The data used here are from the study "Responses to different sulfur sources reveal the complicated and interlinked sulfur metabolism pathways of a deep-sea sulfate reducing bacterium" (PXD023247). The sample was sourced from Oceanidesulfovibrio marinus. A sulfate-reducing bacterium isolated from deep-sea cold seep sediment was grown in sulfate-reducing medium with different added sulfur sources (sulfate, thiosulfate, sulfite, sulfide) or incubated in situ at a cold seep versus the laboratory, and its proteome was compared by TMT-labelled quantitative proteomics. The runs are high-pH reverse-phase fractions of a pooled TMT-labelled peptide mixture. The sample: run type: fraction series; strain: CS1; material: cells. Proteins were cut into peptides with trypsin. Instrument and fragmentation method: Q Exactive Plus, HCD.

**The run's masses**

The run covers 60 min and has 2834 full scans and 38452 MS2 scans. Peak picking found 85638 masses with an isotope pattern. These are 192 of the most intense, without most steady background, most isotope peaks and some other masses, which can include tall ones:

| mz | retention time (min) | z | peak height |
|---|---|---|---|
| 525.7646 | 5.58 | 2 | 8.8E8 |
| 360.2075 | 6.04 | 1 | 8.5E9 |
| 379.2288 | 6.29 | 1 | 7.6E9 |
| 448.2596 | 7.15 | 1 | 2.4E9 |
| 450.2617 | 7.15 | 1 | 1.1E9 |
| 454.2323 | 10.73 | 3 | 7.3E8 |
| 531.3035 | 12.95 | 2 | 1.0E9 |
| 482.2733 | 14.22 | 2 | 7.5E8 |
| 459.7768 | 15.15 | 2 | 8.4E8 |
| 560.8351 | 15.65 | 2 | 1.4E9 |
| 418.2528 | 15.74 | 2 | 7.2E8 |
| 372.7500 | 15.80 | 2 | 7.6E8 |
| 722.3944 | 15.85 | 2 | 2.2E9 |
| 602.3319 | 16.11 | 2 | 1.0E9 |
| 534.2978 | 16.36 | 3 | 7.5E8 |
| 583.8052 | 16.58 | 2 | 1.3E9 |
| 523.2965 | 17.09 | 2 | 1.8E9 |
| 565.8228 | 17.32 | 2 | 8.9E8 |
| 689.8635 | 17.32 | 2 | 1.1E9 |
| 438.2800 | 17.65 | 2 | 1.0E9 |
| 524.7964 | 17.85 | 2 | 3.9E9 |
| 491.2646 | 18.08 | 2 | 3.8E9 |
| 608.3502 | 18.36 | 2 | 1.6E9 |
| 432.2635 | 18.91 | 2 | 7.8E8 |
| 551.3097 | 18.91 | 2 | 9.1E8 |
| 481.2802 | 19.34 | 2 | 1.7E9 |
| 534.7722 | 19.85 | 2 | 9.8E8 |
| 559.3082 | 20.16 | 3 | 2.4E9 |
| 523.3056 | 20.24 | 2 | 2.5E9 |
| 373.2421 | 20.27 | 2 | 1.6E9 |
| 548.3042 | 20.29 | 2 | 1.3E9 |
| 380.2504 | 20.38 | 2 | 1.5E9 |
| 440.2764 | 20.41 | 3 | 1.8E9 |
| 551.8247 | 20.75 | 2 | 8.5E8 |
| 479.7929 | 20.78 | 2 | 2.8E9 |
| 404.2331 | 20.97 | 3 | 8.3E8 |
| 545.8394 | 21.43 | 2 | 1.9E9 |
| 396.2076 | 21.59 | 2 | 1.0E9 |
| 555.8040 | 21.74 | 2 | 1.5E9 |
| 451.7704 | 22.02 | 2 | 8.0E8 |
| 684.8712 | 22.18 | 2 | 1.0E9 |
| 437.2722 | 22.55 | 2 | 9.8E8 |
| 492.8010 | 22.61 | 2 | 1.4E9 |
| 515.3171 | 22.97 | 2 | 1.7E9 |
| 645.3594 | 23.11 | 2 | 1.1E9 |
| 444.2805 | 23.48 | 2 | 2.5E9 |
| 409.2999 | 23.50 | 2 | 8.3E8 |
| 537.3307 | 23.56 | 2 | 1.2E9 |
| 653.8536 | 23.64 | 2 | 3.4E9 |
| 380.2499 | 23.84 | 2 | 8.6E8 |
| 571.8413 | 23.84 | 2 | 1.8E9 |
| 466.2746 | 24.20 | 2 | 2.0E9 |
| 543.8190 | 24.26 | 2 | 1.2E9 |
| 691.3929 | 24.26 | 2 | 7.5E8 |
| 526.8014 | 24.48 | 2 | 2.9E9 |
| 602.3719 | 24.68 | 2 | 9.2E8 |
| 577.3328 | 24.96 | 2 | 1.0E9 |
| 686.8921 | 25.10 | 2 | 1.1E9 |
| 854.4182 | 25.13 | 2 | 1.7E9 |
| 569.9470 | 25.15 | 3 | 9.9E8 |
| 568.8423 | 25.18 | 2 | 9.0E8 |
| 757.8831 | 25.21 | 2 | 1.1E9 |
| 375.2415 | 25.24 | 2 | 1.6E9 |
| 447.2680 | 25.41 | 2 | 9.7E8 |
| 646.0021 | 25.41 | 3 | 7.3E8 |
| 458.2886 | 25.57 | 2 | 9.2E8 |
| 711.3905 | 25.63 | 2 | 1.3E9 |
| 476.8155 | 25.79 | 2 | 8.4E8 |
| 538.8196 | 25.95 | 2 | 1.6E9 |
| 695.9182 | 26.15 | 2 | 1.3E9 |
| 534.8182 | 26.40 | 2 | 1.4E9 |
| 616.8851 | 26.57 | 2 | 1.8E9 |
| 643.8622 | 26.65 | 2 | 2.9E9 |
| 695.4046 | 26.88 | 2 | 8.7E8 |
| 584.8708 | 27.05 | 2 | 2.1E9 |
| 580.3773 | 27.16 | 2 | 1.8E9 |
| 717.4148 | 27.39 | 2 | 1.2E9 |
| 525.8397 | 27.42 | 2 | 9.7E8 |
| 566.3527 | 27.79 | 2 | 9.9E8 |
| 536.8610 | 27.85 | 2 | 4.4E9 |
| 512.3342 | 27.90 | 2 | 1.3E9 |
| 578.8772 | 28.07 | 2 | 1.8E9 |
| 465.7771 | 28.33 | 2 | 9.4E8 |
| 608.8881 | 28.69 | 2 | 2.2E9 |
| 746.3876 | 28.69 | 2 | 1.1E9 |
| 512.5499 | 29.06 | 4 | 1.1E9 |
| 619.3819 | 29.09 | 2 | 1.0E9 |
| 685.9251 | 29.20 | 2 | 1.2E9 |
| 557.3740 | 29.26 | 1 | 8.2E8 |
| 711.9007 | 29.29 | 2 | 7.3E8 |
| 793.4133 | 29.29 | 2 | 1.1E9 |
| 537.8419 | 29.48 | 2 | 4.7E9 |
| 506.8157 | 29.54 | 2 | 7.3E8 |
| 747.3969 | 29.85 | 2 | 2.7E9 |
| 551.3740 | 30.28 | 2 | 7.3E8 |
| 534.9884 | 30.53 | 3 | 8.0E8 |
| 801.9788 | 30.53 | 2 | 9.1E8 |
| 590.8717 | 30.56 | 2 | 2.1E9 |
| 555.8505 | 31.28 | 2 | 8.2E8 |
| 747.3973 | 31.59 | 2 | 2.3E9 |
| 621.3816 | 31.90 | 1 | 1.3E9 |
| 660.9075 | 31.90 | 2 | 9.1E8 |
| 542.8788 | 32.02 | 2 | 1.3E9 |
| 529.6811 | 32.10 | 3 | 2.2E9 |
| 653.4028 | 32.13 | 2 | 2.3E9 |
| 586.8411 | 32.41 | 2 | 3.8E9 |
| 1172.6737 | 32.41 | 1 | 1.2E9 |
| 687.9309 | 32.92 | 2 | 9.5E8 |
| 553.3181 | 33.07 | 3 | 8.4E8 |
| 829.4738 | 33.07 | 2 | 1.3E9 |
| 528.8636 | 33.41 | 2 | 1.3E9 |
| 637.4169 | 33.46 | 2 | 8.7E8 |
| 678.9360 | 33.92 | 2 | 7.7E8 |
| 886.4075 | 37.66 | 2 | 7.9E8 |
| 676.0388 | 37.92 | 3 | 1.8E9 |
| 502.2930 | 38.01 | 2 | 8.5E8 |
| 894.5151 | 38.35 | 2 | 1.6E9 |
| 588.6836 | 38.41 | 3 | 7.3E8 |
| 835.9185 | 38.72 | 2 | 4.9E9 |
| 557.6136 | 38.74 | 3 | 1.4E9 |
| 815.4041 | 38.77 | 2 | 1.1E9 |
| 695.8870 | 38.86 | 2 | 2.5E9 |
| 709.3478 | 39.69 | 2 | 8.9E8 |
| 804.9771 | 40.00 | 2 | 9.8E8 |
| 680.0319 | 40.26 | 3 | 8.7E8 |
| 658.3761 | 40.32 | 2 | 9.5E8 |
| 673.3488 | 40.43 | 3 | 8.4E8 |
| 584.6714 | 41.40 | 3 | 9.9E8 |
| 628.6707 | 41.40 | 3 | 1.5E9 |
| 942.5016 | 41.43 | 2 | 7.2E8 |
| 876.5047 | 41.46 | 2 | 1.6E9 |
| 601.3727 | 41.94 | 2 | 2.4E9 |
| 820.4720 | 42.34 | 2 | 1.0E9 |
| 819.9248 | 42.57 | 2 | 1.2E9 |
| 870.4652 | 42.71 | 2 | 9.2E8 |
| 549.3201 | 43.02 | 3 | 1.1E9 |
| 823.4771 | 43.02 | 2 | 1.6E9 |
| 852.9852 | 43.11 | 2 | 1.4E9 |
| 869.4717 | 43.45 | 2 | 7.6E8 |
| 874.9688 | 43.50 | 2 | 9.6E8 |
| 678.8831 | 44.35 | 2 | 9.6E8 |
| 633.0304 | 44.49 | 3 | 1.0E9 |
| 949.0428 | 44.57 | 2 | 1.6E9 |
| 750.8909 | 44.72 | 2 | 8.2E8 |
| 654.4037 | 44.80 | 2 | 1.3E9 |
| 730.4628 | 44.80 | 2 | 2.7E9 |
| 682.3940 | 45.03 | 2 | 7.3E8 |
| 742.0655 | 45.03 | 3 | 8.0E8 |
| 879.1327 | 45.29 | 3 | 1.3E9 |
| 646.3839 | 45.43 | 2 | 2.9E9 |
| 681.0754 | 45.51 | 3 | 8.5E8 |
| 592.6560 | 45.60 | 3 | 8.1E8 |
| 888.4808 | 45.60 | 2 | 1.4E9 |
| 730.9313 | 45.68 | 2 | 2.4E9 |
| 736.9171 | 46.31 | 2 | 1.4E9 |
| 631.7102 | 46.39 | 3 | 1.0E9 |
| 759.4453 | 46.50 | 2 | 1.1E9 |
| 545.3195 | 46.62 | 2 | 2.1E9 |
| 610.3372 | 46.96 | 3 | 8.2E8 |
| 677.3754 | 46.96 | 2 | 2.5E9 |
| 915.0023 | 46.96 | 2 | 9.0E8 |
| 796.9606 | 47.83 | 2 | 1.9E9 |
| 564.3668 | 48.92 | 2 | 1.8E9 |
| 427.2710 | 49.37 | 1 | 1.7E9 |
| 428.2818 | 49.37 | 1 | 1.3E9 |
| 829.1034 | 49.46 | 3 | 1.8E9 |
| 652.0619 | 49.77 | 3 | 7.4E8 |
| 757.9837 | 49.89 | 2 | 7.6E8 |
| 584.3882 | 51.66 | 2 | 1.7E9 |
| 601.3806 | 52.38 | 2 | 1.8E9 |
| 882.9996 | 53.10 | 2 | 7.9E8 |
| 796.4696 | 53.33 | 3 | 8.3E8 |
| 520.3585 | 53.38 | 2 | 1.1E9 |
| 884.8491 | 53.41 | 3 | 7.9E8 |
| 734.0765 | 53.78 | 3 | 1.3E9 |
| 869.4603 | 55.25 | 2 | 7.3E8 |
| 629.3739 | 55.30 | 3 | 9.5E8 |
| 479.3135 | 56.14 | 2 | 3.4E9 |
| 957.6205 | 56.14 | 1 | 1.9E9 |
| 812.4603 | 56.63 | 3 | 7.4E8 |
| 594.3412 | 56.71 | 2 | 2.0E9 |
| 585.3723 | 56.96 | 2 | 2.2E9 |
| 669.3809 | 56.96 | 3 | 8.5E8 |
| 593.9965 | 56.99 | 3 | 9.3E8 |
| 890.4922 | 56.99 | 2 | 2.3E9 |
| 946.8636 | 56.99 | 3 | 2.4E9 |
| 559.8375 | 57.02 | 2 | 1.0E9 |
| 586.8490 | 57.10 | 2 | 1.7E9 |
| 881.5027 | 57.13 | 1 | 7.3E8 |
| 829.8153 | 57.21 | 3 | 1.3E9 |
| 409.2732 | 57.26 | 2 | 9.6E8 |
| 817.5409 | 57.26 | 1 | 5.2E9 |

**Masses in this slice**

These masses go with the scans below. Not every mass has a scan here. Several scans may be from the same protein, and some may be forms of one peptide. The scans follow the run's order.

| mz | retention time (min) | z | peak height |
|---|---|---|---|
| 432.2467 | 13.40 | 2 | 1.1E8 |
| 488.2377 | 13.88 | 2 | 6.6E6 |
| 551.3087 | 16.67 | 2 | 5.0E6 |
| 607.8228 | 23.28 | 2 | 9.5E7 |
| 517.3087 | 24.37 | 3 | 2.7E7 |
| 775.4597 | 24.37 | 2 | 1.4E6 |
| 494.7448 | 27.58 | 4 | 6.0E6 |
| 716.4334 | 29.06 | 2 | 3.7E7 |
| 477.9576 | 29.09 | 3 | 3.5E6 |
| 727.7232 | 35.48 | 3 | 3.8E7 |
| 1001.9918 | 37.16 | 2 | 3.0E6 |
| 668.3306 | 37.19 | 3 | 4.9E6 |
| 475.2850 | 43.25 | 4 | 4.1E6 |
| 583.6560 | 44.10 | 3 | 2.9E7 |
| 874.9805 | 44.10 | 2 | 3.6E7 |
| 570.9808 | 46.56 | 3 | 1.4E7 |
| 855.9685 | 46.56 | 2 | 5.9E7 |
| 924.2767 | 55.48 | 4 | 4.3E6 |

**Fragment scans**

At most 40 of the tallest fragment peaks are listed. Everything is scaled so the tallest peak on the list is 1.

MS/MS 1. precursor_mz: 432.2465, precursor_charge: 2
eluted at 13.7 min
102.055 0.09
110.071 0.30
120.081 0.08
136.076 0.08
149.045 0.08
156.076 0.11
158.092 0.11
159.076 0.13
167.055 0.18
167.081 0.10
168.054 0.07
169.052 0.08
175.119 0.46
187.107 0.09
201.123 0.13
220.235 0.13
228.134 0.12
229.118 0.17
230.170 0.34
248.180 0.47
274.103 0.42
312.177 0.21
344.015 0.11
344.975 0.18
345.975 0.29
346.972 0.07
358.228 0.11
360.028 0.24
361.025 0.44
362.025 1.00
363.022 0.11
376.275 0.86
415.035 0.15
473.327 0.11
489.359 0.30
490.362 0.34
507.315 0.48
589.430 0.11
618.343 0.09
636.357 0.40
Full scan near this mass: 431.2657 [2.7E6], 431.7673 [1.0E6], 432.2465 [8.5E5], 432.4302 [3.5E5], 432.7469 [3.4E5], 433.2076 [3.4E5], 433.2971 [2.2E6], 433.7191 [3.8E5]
Peptide: no reliable match

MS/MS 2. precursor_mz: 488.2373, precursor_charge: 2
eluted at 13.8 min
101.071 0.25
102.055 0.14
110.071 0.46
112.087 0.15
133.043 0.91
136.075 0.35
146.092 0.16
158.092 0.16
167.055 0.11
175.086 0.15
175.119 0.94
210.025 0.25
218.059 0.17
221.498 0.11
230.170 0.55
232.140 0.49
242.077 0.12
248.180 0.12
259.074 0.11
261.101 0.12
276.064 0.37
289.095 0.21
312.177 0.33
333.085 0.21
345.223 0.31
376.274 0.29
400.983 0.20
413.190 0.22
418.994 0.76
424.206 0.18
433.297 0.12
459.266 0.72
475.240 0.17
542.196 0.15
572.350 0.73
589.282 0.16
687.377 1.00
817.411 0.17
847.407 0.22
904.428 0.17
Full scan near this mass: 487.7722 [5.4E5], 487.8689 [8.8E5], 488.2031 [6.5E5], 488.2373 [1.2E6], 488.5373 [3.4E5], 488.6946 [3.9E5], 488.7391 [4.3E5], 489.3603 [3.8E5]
Peptide: AGC(cam)DLNLGR - 0.99
Source protein: Bifunctional protein PyrR (pyrR, A0A6P1ZJS2)
Annotated peaks: 101.071: a2; 112.087: R-NH3 immonium; 133.043: C(cam) immonium; 158.092: y1-NH3; 175.119: y1; 218.059: internal GC(cam); 232.140: y2; 261.101: a3; 276.064: internal C(cam)D; 289.095: b3; 333.085: internal GC(cam)D; 345.223: y3; 424.206: y7^2; 459.266: y4; 572.350: y5; 687.377: y6; 847.407: y7; 904.428: y8

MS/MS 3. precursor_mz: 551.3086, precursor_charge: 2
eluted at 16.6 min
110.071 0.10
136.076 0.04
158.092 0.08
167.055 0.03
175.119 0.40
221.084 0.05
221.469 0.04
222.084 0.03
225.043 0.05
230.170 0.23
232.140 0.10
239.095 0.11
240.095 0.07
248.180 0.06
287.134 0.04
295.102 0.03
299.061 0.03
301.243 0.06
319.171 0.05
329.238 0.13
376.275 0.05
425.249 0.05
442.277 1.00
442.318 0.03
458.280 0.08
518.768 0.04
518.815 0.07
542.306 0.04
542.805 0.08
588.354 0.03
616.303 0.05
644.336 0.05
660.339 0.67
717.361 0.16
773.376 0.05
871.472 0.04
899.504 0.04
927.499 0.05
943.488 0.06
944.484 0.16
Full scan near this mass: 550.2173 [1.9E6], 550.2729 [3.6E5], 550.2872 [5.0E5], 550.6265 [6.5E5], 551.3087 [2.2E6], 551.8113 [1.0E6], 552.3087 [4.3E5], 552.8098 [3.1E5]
Peptide: (tmt)-VESN(deam)GPIR - 0.98
Source protein: ABC transporter ATP-binding protein (DQK91_07955, A0A6P1ZH68)
Annotated peaks: 158.092: y1-NH3; 175.119: y1; 230.170: whole tag; 301.243: a1; 329.238: b1; 425.249: y4-NH3; 442.277: y4; 458.280: b2; 542.306: prec-H2O^2; 644.336: y6; 660.339: b4; 717.361: b5; 773.376: y7; 899.504: a7; 927.499: b7

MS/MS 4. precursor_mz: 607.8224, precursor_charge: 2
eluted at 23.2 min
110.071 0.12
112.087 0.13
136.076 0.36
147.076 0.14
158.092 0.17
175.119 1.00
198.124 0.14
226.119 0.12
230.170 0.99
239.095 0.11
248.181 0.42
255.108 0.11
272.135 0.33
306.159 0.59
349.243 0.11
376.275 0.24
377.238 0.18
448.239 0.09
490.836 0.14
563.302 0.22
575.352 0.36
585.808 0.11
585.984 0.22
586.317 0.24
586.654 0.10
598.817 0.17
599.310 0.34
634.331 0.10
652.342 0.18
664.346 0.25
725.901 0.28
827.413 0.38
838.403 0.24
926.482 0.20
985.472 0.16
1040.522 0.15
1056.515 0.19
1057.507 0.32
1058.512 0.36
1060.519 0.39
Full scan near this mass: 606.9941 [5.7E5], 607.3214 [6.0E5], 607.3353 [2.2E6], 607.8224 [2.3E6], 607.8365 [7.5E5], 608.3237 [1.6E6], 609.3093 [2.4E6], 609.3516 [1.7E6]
Peptide: (tmt)-FGETYVNR - 0.99
Source protein: Aldehyde dehydrogenase (aldA, A0ABX6NFV9)
Annotated peaks: 112.087: R-NH3 immonium; 136.076: Y immonium; 158.092: y1-NH3; 175.119: y1; 230.170: whole tag; 272.135: y2-NH3; 349.243: a1; 377.238: b1; 563.302: b3; 598.817: prec-H2O^2; 599.310: prec-NH3^2; 634.331: y5-H2O; 652.342: y5; 664.346: b4; 827.413: b5; 838.403: y7; 926.482: b6; 1040.522: b7

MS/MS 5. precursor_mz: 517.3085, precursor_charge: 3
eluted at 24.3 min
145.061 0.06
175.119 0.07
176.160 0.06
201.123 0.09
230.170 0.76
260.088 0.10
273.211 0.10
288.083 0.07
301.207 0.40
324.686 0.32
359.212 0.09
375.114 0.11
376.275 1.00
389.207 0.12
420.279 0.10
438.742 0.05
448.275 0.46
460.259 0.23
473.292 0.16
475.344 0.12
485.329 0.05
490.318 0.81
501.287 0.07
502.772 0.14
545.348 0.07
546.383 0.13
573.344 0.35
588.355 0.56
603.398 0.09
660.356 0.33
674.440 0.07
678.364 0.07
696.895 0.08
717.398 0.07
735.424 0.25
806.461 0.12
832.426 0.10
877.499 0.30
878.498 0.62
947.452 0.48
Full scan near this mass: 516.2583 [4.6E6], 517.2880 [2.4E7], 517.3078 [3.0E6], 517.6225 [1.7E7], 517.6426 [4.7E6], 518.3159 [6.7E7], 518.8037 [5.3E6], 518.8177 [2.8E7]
Peptide: (tmt)-RFDEVQAVK(tmt) - 0.99
Source protein: ABC transporter ATP-binding protein (DQK91_07955, A0A6P1ZH68)
Annotated peaks: 230.170: whole tag; 324.686: b3^2; 376.275: y1; 389.207: b4^2; 438.742: b5^2; 475.344: y2; 502.772: b6^2; 546.383: y3; 674.440: y4
Probably co-isolated: (tmt)-ETISGDDLNK(tmt) (3+), giving 460.259: b2; 490.318: y2; 573.344: b3; 603.398: y3; 717.398: b5; 832.426: b6; 947.452: b7

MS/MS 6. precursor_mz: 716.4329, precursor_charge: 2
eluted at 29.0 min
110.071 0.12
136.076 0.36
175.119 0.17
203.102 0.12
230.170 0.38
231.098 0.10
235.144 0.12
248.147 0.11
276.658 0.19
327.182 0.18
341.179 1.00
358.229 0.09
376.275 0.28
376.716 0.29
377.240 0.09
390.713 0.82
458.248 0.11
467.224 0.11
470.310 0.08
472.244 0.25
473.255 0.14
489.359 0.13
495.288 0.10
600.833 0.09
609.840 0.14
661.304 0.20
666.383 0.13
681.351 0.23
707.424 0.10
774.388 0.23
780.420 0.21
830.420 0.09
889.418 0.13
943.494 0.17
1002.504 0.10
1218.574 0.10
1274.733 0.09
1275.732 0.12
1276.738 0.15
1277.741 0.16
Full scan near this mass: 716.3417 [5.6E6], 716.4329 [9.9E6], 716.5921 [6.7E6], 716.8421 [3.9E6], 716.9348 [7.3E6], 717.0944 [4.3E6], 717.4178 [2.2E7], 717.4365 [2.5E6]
Peptide: (tmt)-GGEATNALLK(tmt) - 0.90
Source protein: 3,4-dihydroxy-2-butanone 4-phosphate synthase (ribB, A0A6P1ZCE4)
Annotated peaks: 230.170: whole tag; 376.275: y1; 473.255: b3; 489.359: y2; 707.424: prec-H2O^2; 830.420: b7; 943.494: b8

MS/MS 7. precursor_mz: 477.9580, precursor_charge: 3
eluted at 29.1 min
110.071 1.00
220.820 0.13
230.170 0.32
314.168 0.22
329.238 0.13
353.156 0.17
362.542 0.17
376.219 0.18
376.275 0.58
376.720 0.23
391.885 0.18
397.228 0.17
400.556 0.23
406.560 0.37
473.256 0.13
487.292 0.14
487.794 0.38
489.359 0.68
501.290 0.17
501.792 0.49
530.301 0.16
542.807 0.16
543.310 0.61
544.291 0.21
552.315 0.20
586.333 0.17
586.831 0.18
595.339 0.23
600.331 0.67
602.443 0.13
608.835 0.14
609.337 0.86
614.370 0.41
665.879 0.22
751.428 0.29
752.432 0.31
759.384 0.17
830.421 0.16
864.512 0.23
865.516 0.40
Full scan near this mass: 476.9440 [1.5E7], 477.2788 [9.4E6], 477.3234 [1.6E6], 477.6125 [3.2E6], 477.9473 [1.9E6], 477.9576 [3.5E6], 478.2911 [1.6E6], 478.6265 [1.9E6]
Same neutral mass as scan 6, at another charge and at about the same time. Recurring here: that scan's b3, b7, y1 and y2.
Peptide: (tmt)-GGEATNALLK(tmt) - 0.99
Source protein: 3,4-dihydroxy-2-butanone 4-phosphate synthase (ribB, A0A6P1ZCE4)
Annotated peaks: 230.170: whole tag; 376.275: y1; 473.256: b3; 489.359: y2; 544.291: b4; 602.443: y3; 759.384: b6; 830.421: b7

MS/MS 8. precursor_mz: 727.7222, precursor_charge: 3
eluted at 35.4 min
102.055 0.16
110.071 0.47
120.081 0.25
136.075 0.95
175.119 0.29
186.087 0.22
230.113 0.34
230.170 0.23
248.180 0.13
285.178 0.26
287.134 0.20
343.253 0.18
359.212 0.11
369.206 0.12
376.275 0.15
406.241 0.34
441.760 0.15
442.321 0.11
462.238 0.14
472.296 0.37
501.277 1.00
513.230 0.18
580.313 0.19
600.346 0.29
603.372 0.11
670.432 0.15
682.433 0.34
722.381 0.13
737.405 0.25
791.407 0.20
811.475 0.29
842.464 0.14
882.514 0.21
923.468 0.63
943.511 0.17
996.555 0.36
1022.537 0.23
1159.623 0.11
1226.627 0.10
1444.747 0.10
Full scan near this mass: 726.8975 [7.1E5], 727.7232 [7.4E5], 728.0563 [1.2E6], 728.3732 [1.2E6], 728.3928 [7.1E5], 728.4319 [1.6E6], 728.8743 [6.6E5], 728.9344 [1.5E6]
Peptide: (tmt)-ELPIEANYVGEHVPTQR - 0.99
Source protein: Bifunctional protein PyrR (pyrR, A0A6P1ZJS2)
Annotated peaks: 102.055: E immonium; 110.071: H immonium; 136.075: Y immonium; 175.119: y1; 186.087: internal AN; 230.113: internal TQ; 230.170: whole tag; 359.212: b1; 369.206: y6^2; 462.238: y8^2; 472.296: b2; 501.277: y4; 600.346: y5; 682.433: b4; 737.405: y6; 791.407: b12^2; 811.475: b5; 882.514: b6; 923.468: y8; 996.555: b7; 1022.537: y9; 1159.623: b8; 1444.747: b11

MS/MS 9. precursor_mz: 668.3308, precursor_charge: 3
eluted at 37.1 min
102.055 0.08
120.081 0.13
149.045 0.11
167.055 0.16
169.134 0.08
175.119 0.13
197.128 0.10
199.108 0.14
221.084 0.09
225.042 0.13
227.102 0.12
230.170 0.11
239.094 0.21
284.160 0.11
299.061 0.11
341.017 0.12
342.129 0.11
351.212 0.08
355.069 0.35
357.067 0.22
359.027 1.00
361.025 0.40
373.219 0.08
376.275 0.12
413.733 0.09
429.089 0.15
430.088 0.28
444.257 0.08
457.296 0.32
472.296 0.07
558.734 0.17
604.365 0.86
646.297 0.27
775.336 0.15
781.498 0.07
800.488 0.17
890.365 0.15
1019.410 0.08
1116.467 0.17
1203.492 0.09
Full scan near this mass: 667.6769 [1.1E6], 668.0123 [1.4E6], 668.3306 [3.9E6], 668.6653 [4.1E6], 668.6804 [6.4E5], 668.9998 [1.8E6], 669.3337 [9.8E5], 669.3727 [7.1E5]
Peptide: (tmt)-GAVFPVSPEDEPNMER - 0.99
Source protein: GTP cyclohydrolase 1 type 2 homolog (DQK91_07105, A0A6P1ZIW4)
Annotated peaks: 102.055: E immonium; 120.081: F immonium; 175.119: y1; 230.170: whole tag; 284.160: internal PVS; 342.129: internal PED; 457.296: b3; 558.734: y9^2; 604.365: b4; 646.297: y5; 775.336: y6; 800.488: b6; 890.365: y7; 1019.410: y8; 1116.467: y9; 1203.492: y10

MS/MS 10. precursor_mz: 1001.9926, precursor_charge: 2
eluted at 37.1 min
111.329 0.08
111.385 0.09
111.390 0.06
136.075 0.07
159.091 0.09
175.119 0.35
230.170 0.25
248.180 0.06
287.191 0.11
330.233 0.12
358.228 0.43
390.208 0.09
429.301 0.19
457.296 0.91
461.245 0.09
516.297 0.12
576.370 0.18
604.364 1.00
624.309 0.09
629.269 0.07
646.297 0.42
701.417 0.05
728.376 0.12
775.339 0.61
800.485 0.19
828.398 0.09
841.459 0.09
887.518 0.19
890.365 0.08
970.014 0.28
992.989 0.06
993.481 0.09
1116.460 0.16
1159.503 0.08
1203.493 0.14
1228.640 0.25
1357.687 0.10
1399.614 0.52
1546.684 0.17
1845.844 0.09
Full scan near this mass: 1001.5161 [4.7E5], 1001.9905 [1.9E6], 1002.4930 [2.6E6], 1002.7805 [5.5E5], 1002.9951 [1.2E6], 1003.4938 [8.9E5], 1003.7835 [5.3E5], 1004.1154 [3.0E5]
The same neutral mass as scan 9, in a different charge state and at about the same time. Shared peaks include that scan's b4, b6, y1, y5, y6, y7, y9 and y10.
Peptide: (tmt)-GAVFPVSPEDEPNMER - 0.99
Source protein: GTP cyclohydrolase 1 type 2 homolog (DQK91_07105, A0A6P1ZIW4)
Annotated peaks: 175.119: y1; 230.170: whole tag; 287.191: b1; 330.233: a2; 358.228: b2; 429.301: a3; 457.296: b3; 576.370: a4; 604.364: b4; 629.269: y5-NH3; 646.297: y5; 701.417: b5; 775.339: y6; 800.485: b6; 887.518: b7; 890.365: y7; 992.989: prec-H2O^2; 993.481: prec-NH3^2; 1116.460: y9; 1203.493: y10; 1228.640: b10; 1357.687: b11; 1399.614: y12; 1546.684: y13

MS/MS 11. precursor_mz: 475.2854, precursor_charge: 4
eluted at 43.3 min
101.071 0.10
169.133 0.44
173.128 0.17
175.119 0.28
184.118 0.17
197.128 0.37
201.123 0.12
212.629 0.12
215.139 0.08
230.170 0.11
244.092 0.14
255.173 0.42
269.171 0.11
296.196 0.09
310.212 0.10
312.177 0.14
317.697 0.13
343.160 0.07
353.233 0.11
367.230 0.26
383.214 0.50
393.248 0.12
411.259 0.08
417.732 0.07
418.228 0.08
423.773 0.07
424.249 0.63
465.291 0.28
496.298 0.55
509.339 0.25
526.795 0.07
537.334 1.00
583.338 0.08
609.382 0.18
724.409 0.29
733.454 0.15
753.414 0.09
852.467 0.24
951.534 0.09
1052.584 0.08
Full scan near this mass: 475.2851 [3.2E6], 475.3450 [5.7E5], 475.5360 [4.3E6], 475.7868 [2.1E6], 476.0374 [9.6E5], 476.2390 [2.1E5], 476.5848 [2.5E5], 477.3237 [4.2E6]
Peptide: (tmt)-HGLPVLTVQDIIAHR - 0.99
Source protein: 3,4-dihydroxy-2-butanone 4-phosphate synthase (ribB, A0A6P1ZCE4)
Annotated peaks: 101.071: Q immonium; 169.133: internal PV-CO; 173.128: internal TV-CO; 175.119: y1; 184.118: b1^2; 197.128: internal PV; 201.123: internal TV; 212.629: b2^2; 215.139: internal LT; 230.170: whole tag; 244.092: internal QD; 269.171: b3^2; 310.212: internal LPV; 312.177: y2; 317.697: b4^2; 343.160: internal VQD; 367.230: b1; 383.214: y3; 411.259: internal PVLT; 417.732: y7-H2O^2; 418.228: y7-NH3^2; 423.773: b6^2; 424.249: b2; 465.291: b7-H2O^2; 496.298: y4; 509.339: a3; 526.795: y9^2; 537.334: b3; 583.338: y10^2; 609.382: y5; 724.409: y6; 733.454: b5; 852.467: y7; 951.534: y8; 1052.584: y9

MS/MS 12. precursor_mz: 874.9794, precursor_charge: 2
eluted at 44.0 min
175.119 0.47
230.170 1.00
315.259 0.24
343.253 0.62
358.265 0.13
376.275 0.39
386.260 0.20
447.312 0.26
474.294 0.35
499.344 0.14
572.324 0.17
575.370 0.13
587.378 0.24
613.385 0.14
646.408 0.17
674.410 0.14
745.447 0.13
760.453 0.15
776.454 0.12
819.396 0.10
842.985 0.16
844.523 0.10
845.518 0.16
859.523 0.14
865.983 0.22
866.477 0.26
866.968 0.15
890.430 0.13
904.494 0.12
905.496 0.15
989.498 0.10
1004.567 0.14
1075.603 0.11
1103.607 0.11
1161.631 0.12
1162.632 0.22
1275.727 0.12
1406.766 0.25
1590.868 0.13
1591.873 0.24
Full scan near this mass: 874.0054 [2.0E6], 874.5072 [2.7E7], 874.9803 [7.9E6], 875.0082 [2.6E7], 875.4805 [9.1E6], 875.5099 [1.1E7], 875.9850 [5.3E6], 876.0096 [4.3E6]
Peptide: (tmt)-GVLNFVAGGGSTLGDR - 0.90
Source protein: Aldehyde dehydrogenase (aldA, A0ABX6NFV9)
Annotated peaks: 175.119: y1; 230.170: whole tag; 358.265: a2; 386.260: b2; 499.344: b3; 613.385: b4; 760.453: b5; 819.396: y9; 859.523: b6; 890.430: y10; 989.498: y11

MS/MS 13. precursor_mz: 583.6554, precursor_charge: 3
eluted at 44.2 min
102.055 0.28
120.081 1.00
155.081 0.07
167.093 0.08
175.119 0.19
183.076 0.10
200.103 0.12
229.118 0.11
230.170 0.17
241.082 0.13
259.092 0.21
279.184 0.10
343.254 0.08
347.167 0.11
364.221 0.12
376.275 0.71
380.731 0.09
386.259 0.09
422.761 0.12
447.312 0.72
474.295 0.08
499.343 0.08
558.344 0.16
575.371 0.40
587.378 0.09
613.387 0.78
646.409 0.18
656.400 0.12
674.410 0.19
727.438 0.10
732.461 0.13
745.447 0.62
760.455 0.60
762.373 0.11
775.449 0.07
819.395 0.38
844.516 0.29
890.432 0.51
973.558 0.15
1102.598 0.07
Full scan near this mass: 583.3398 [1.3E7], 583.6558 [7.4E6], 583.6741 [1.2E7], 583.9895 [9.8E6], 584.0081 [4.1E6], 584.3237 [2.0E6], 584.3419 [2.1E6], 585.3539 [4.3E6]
The same neutral mass as scan 12, at another charge and at about the same time. Shared peaks include that scan's b2, b3, b4, b5, y1, y9 and y10.
Peptide: (tmt)-GVLNFVAGGGSTLGDR - 0.99
Source protein: Aldehyde dehydrogenase (aldA, A0ABX6NFV9)
Annotated peaks: 120.081: F immonium; 175.119: y1; 230.170: whole tag; 347.167: y3; 386.259: b2; 499.343: b3; 613.387: b4; 732.461: a5; 760.455: b5; 762.373: y8; 819.395: y9; 890.432: y10
Probably co-isolated: (tmt)-IMLSAVEEAQAK(tmt) (3+), giving 376.275: y1; 447.312: y2; 474.295: b2; 575.371: y3; 587.378: b3; 646.409: y4; 674.410: b4; 745.447: b5; 775.449: y5; 844.516: b6; 973.558: b7; 1102.598: b8

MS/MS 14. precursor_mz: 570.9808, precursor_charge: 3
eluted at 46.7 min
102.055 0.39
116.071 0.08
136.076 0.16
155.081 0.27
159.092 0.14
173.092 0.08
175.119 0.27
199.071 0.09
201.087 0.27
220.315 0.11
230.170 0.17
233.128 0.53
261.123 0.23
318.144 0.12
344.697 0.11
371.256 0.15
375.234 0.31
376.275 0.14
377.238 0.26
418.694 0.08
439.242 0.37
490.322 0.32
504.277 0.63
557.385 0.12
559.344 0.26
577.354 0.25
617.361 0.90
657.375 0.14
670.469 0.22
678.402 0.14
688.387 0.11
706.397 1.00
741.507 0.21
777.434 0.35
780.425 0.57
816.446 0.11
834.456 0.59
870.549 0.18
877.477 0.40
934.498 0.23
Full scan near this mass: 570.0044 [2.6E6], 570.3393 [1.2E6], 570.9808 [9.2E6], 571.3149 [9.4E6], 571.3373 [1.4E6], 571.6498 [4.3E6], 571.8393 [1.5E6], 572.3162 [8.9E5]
Peptide: (tmt)-FLSEAGPYLETVR - 0.99
Source protein: GTP cyclohydrolase 1 type 2 homolog (DQK91_07105, A0A6P1ZIW4)
Annotated peaks: 102.055: E immonium; 136.076: Y immonium; 155.081: internal GP; 173.092: internal EA-CO; 175.119: y1; 201.087: internal EA; 230.170: whole tag; 233.128: internal PY-CO; 261.123: internal PY; 318.144: internal GPY; 375.234: y3; 377.238: b1; 439.242: y7^2; 490.322: b2; 504.277: y4; 559.344: b3-H2O; 577.354: b3; 617.361: y5; 678.402: a4; 688.387: b4-H2O; 706.397: b4; 777.434: b5; 780.425: y6; 816.446: b6-H2O; 834.456: b6; 877.477: y7; 934.498: y8

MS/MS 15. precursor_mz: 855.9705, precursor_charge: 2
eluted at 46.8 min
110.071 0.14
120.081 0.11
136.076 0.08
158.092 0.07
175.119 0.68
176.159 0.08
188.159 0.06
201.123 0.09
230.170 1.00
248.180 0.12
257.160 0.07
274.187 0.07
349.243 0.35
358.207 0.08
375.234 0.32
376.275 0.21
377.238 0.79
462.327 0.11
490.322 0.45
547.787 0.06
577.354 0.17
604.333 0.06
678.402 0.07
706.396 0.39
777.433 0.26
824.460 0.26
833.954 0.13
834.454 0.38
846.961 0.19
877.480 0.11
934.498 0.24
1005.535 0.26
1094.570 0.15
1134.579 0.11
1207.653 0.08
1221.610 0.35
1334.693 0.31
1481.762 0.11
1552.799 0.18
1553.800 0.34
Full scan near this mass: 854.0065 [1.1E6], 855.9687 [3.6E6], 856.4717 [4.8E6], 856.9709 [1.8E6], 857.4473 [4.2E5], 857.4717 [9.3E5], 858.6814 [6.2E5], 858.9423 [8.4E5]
The same neutral mass as scan 14, in a different charge state and at about the same time. The peaks in common include scan 14's b3, b4, b5, b6, y1, y3, y7 and y8.
Peptide: (tmt)-FLSEAGPYLETVR - 0.99
Source protein: GTP cyclohydrolase 1 type 2 homolog (DQK91_07105, A0A6P1ZIW4)
Annotated peaks: 120.081: F immonium; 136.076: Y immonium; 158.092: y1-NH3; 175.119: y1; 201.123: internal LS; 230.170: whole tag; 257.160: y2-NH3; 274.187: y2; 349.243: a1; 358.207: y3-NH3; 375.234: y3; 377.238: b1; 462.327: a2; 490.322: b2; 577.354: b3; 678.402: a4; 706.396: b4; 777.433: b5; 834.454: b6; 846.961: prec-H2O^2; 877.480: y7; 934.498: y8; 1005.535: y9; 1094.570: b8; 1134.579: y10; 1207.653: b9; 1221.610: y11; 1334.693: y12

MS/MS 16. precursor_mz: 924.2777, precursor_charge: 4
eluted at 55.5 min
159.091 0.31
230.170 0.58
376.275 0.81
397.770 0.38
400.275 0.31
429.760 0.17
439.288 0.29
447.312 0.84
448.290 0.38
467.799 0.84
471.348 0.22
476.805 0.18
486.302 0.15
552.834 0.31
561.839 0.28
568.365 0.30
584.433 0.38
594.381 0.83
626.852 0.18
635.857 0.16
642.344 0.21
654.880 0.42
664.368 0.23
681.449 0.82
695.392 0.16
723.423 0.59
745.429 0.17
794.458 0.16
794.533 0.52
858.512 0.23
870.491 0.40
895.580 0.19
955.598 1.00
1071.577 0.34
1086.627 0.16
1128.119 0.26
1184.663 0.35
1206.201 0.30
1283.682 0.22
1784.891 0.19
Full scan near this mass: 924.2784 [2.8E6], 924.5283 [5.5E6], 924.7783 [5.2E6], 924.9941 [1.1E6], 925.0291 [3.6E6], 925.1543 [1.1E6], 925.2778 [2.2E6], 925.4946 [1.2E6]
Peptide: (tmt)-VAPAILTGC(cam)TIILK(tmt)PSSETPNTTFEFAK(tmt) - 0.99
Source protein: Aldehyde dehydrogenase (aldA, A0ABX6NFV9)
Annotated peaks: 230.170: whole tag; 376.275: y1; 400.275: b2; 447.312: y2; 471.348: internal LK(tmt); 568.365: b4; 584.433: internal ILK(tmt); 594.381: y3; 642.344: y9^2; 681.449: b5; 723.423: y4; 794.533: b6; 870.491: y5; 895.580: b7; 955.598: b14^2; 1071.577: y15^2; 1128.119: y16^2; 1184.663: y17^2; 1206.201: b19^2; 1283.682: y9; 1784.891: y14

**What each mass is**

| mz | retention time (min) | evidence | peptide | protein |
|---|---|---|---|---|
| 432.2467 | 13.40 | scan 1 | no label | - |
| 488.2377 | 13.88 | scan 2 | AGC(cam)DLNLGR | pyrR |
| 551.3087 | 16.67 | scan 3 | (tmt)-VESN(deam)GPIR | ABC transporter ATP-binding protein (A0A6P1ZH68) |
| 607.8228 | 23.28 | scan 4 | (tmt)-FGETYVNR | aldA |
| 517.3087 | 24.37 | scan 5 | (tmt)-RFDEVQAVK(tmt) | ABC transporter ATP-binding protein (A0A6P1ZH68) |
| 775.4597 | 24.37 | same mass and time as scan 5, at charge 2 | (tmt)-RFDEVQAVK(tmt) | ABC transporter ATP-binding protein (A0A6P1ZH68) |
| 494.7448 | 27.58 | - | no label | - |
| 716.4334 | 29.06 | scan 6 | (tmt)-GGEATNALLK(tmt) | ribB |
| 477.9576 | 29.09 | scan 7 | (tmt)-GGEATNALLK(tmt) | ribB |
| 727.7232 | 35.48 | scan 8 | (tmt)-ELPIEANYVGEHVPTQR | pyrR |
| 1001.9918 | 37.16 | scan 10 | (tmt)-GAVFPVSPEDEPNMER | GTP cyclohydrolase 1 type 2 homolog (A0A6P1ZIW4) |
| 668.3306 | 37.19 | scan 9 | (tmt)-GAVFPVSPEDEPNMER | GTP cyclohydrolase 1 type 2 homolog (A0A6P1ZIW4) |
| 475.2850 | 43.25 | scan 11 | (tmt)-HGLPVLTVQDIIAHR | ribB |
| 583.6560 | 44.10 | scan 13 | (tmt)-GVLNFVAGGGSTLGDR | aldA |
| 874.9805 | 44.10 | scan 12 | (tmt)-GVLNFVAGGGSTLGDR | aldA |
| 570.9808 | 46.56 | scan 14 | (tmt)-FLSEAGPYLETVR | GTP cyclohydrolase 1 type 2 homolog (A0A6P1ZIW4) |
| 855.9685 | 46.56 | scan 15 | (tmt)-FLSEAGPYLETVR | GTP cyclohydrolase 1 type 2 homolog (A0A6P1ZIW4) |
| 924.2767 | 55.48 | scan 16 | (tmt)-VAPAILTGC(cam)TIILK(tmt)PSSETPNTTFEFAK(tmt) | aldA |

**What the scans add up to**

- Scans 2 and 8: 2 peptides of Bifunctional protein PyrR (pyrR, A0A6P1ZJS2). These scans cover residues 58-66 and 140-156 of its 177 residues.
- Scans 3 and 5: 2 peptides of ABC transporter ATP-binding protein (DQK91_07955, A0A6P1ZH68). These scans cover residues 14-22 and 268-275 of its 326 residues.
- Scans 4, 12, 13 and 16: 3 peptides of Aldehyde dehydrogenase (aldA, A0ABX6NFV9). These scans cover residues 160-187, 197-212 and 431-438 of its 478 residues.
- Scans 6, 7 and 11: 2 peptides of 3,4-dihydroxy-2-butanone 4-phosphate synthase (ribB, A0A6P1ZCE4). These scans cover residues 195-209 and 213-222 of its 228 residues.
- Scans 9, 10, 14 and 15: 2 peptides of GTP cyclohydrolase 1 type 2 homolog (DQK91_07105, A0A6P1ZIW4). These scans cover residues 76-88 and 137-152 of its 349 residues.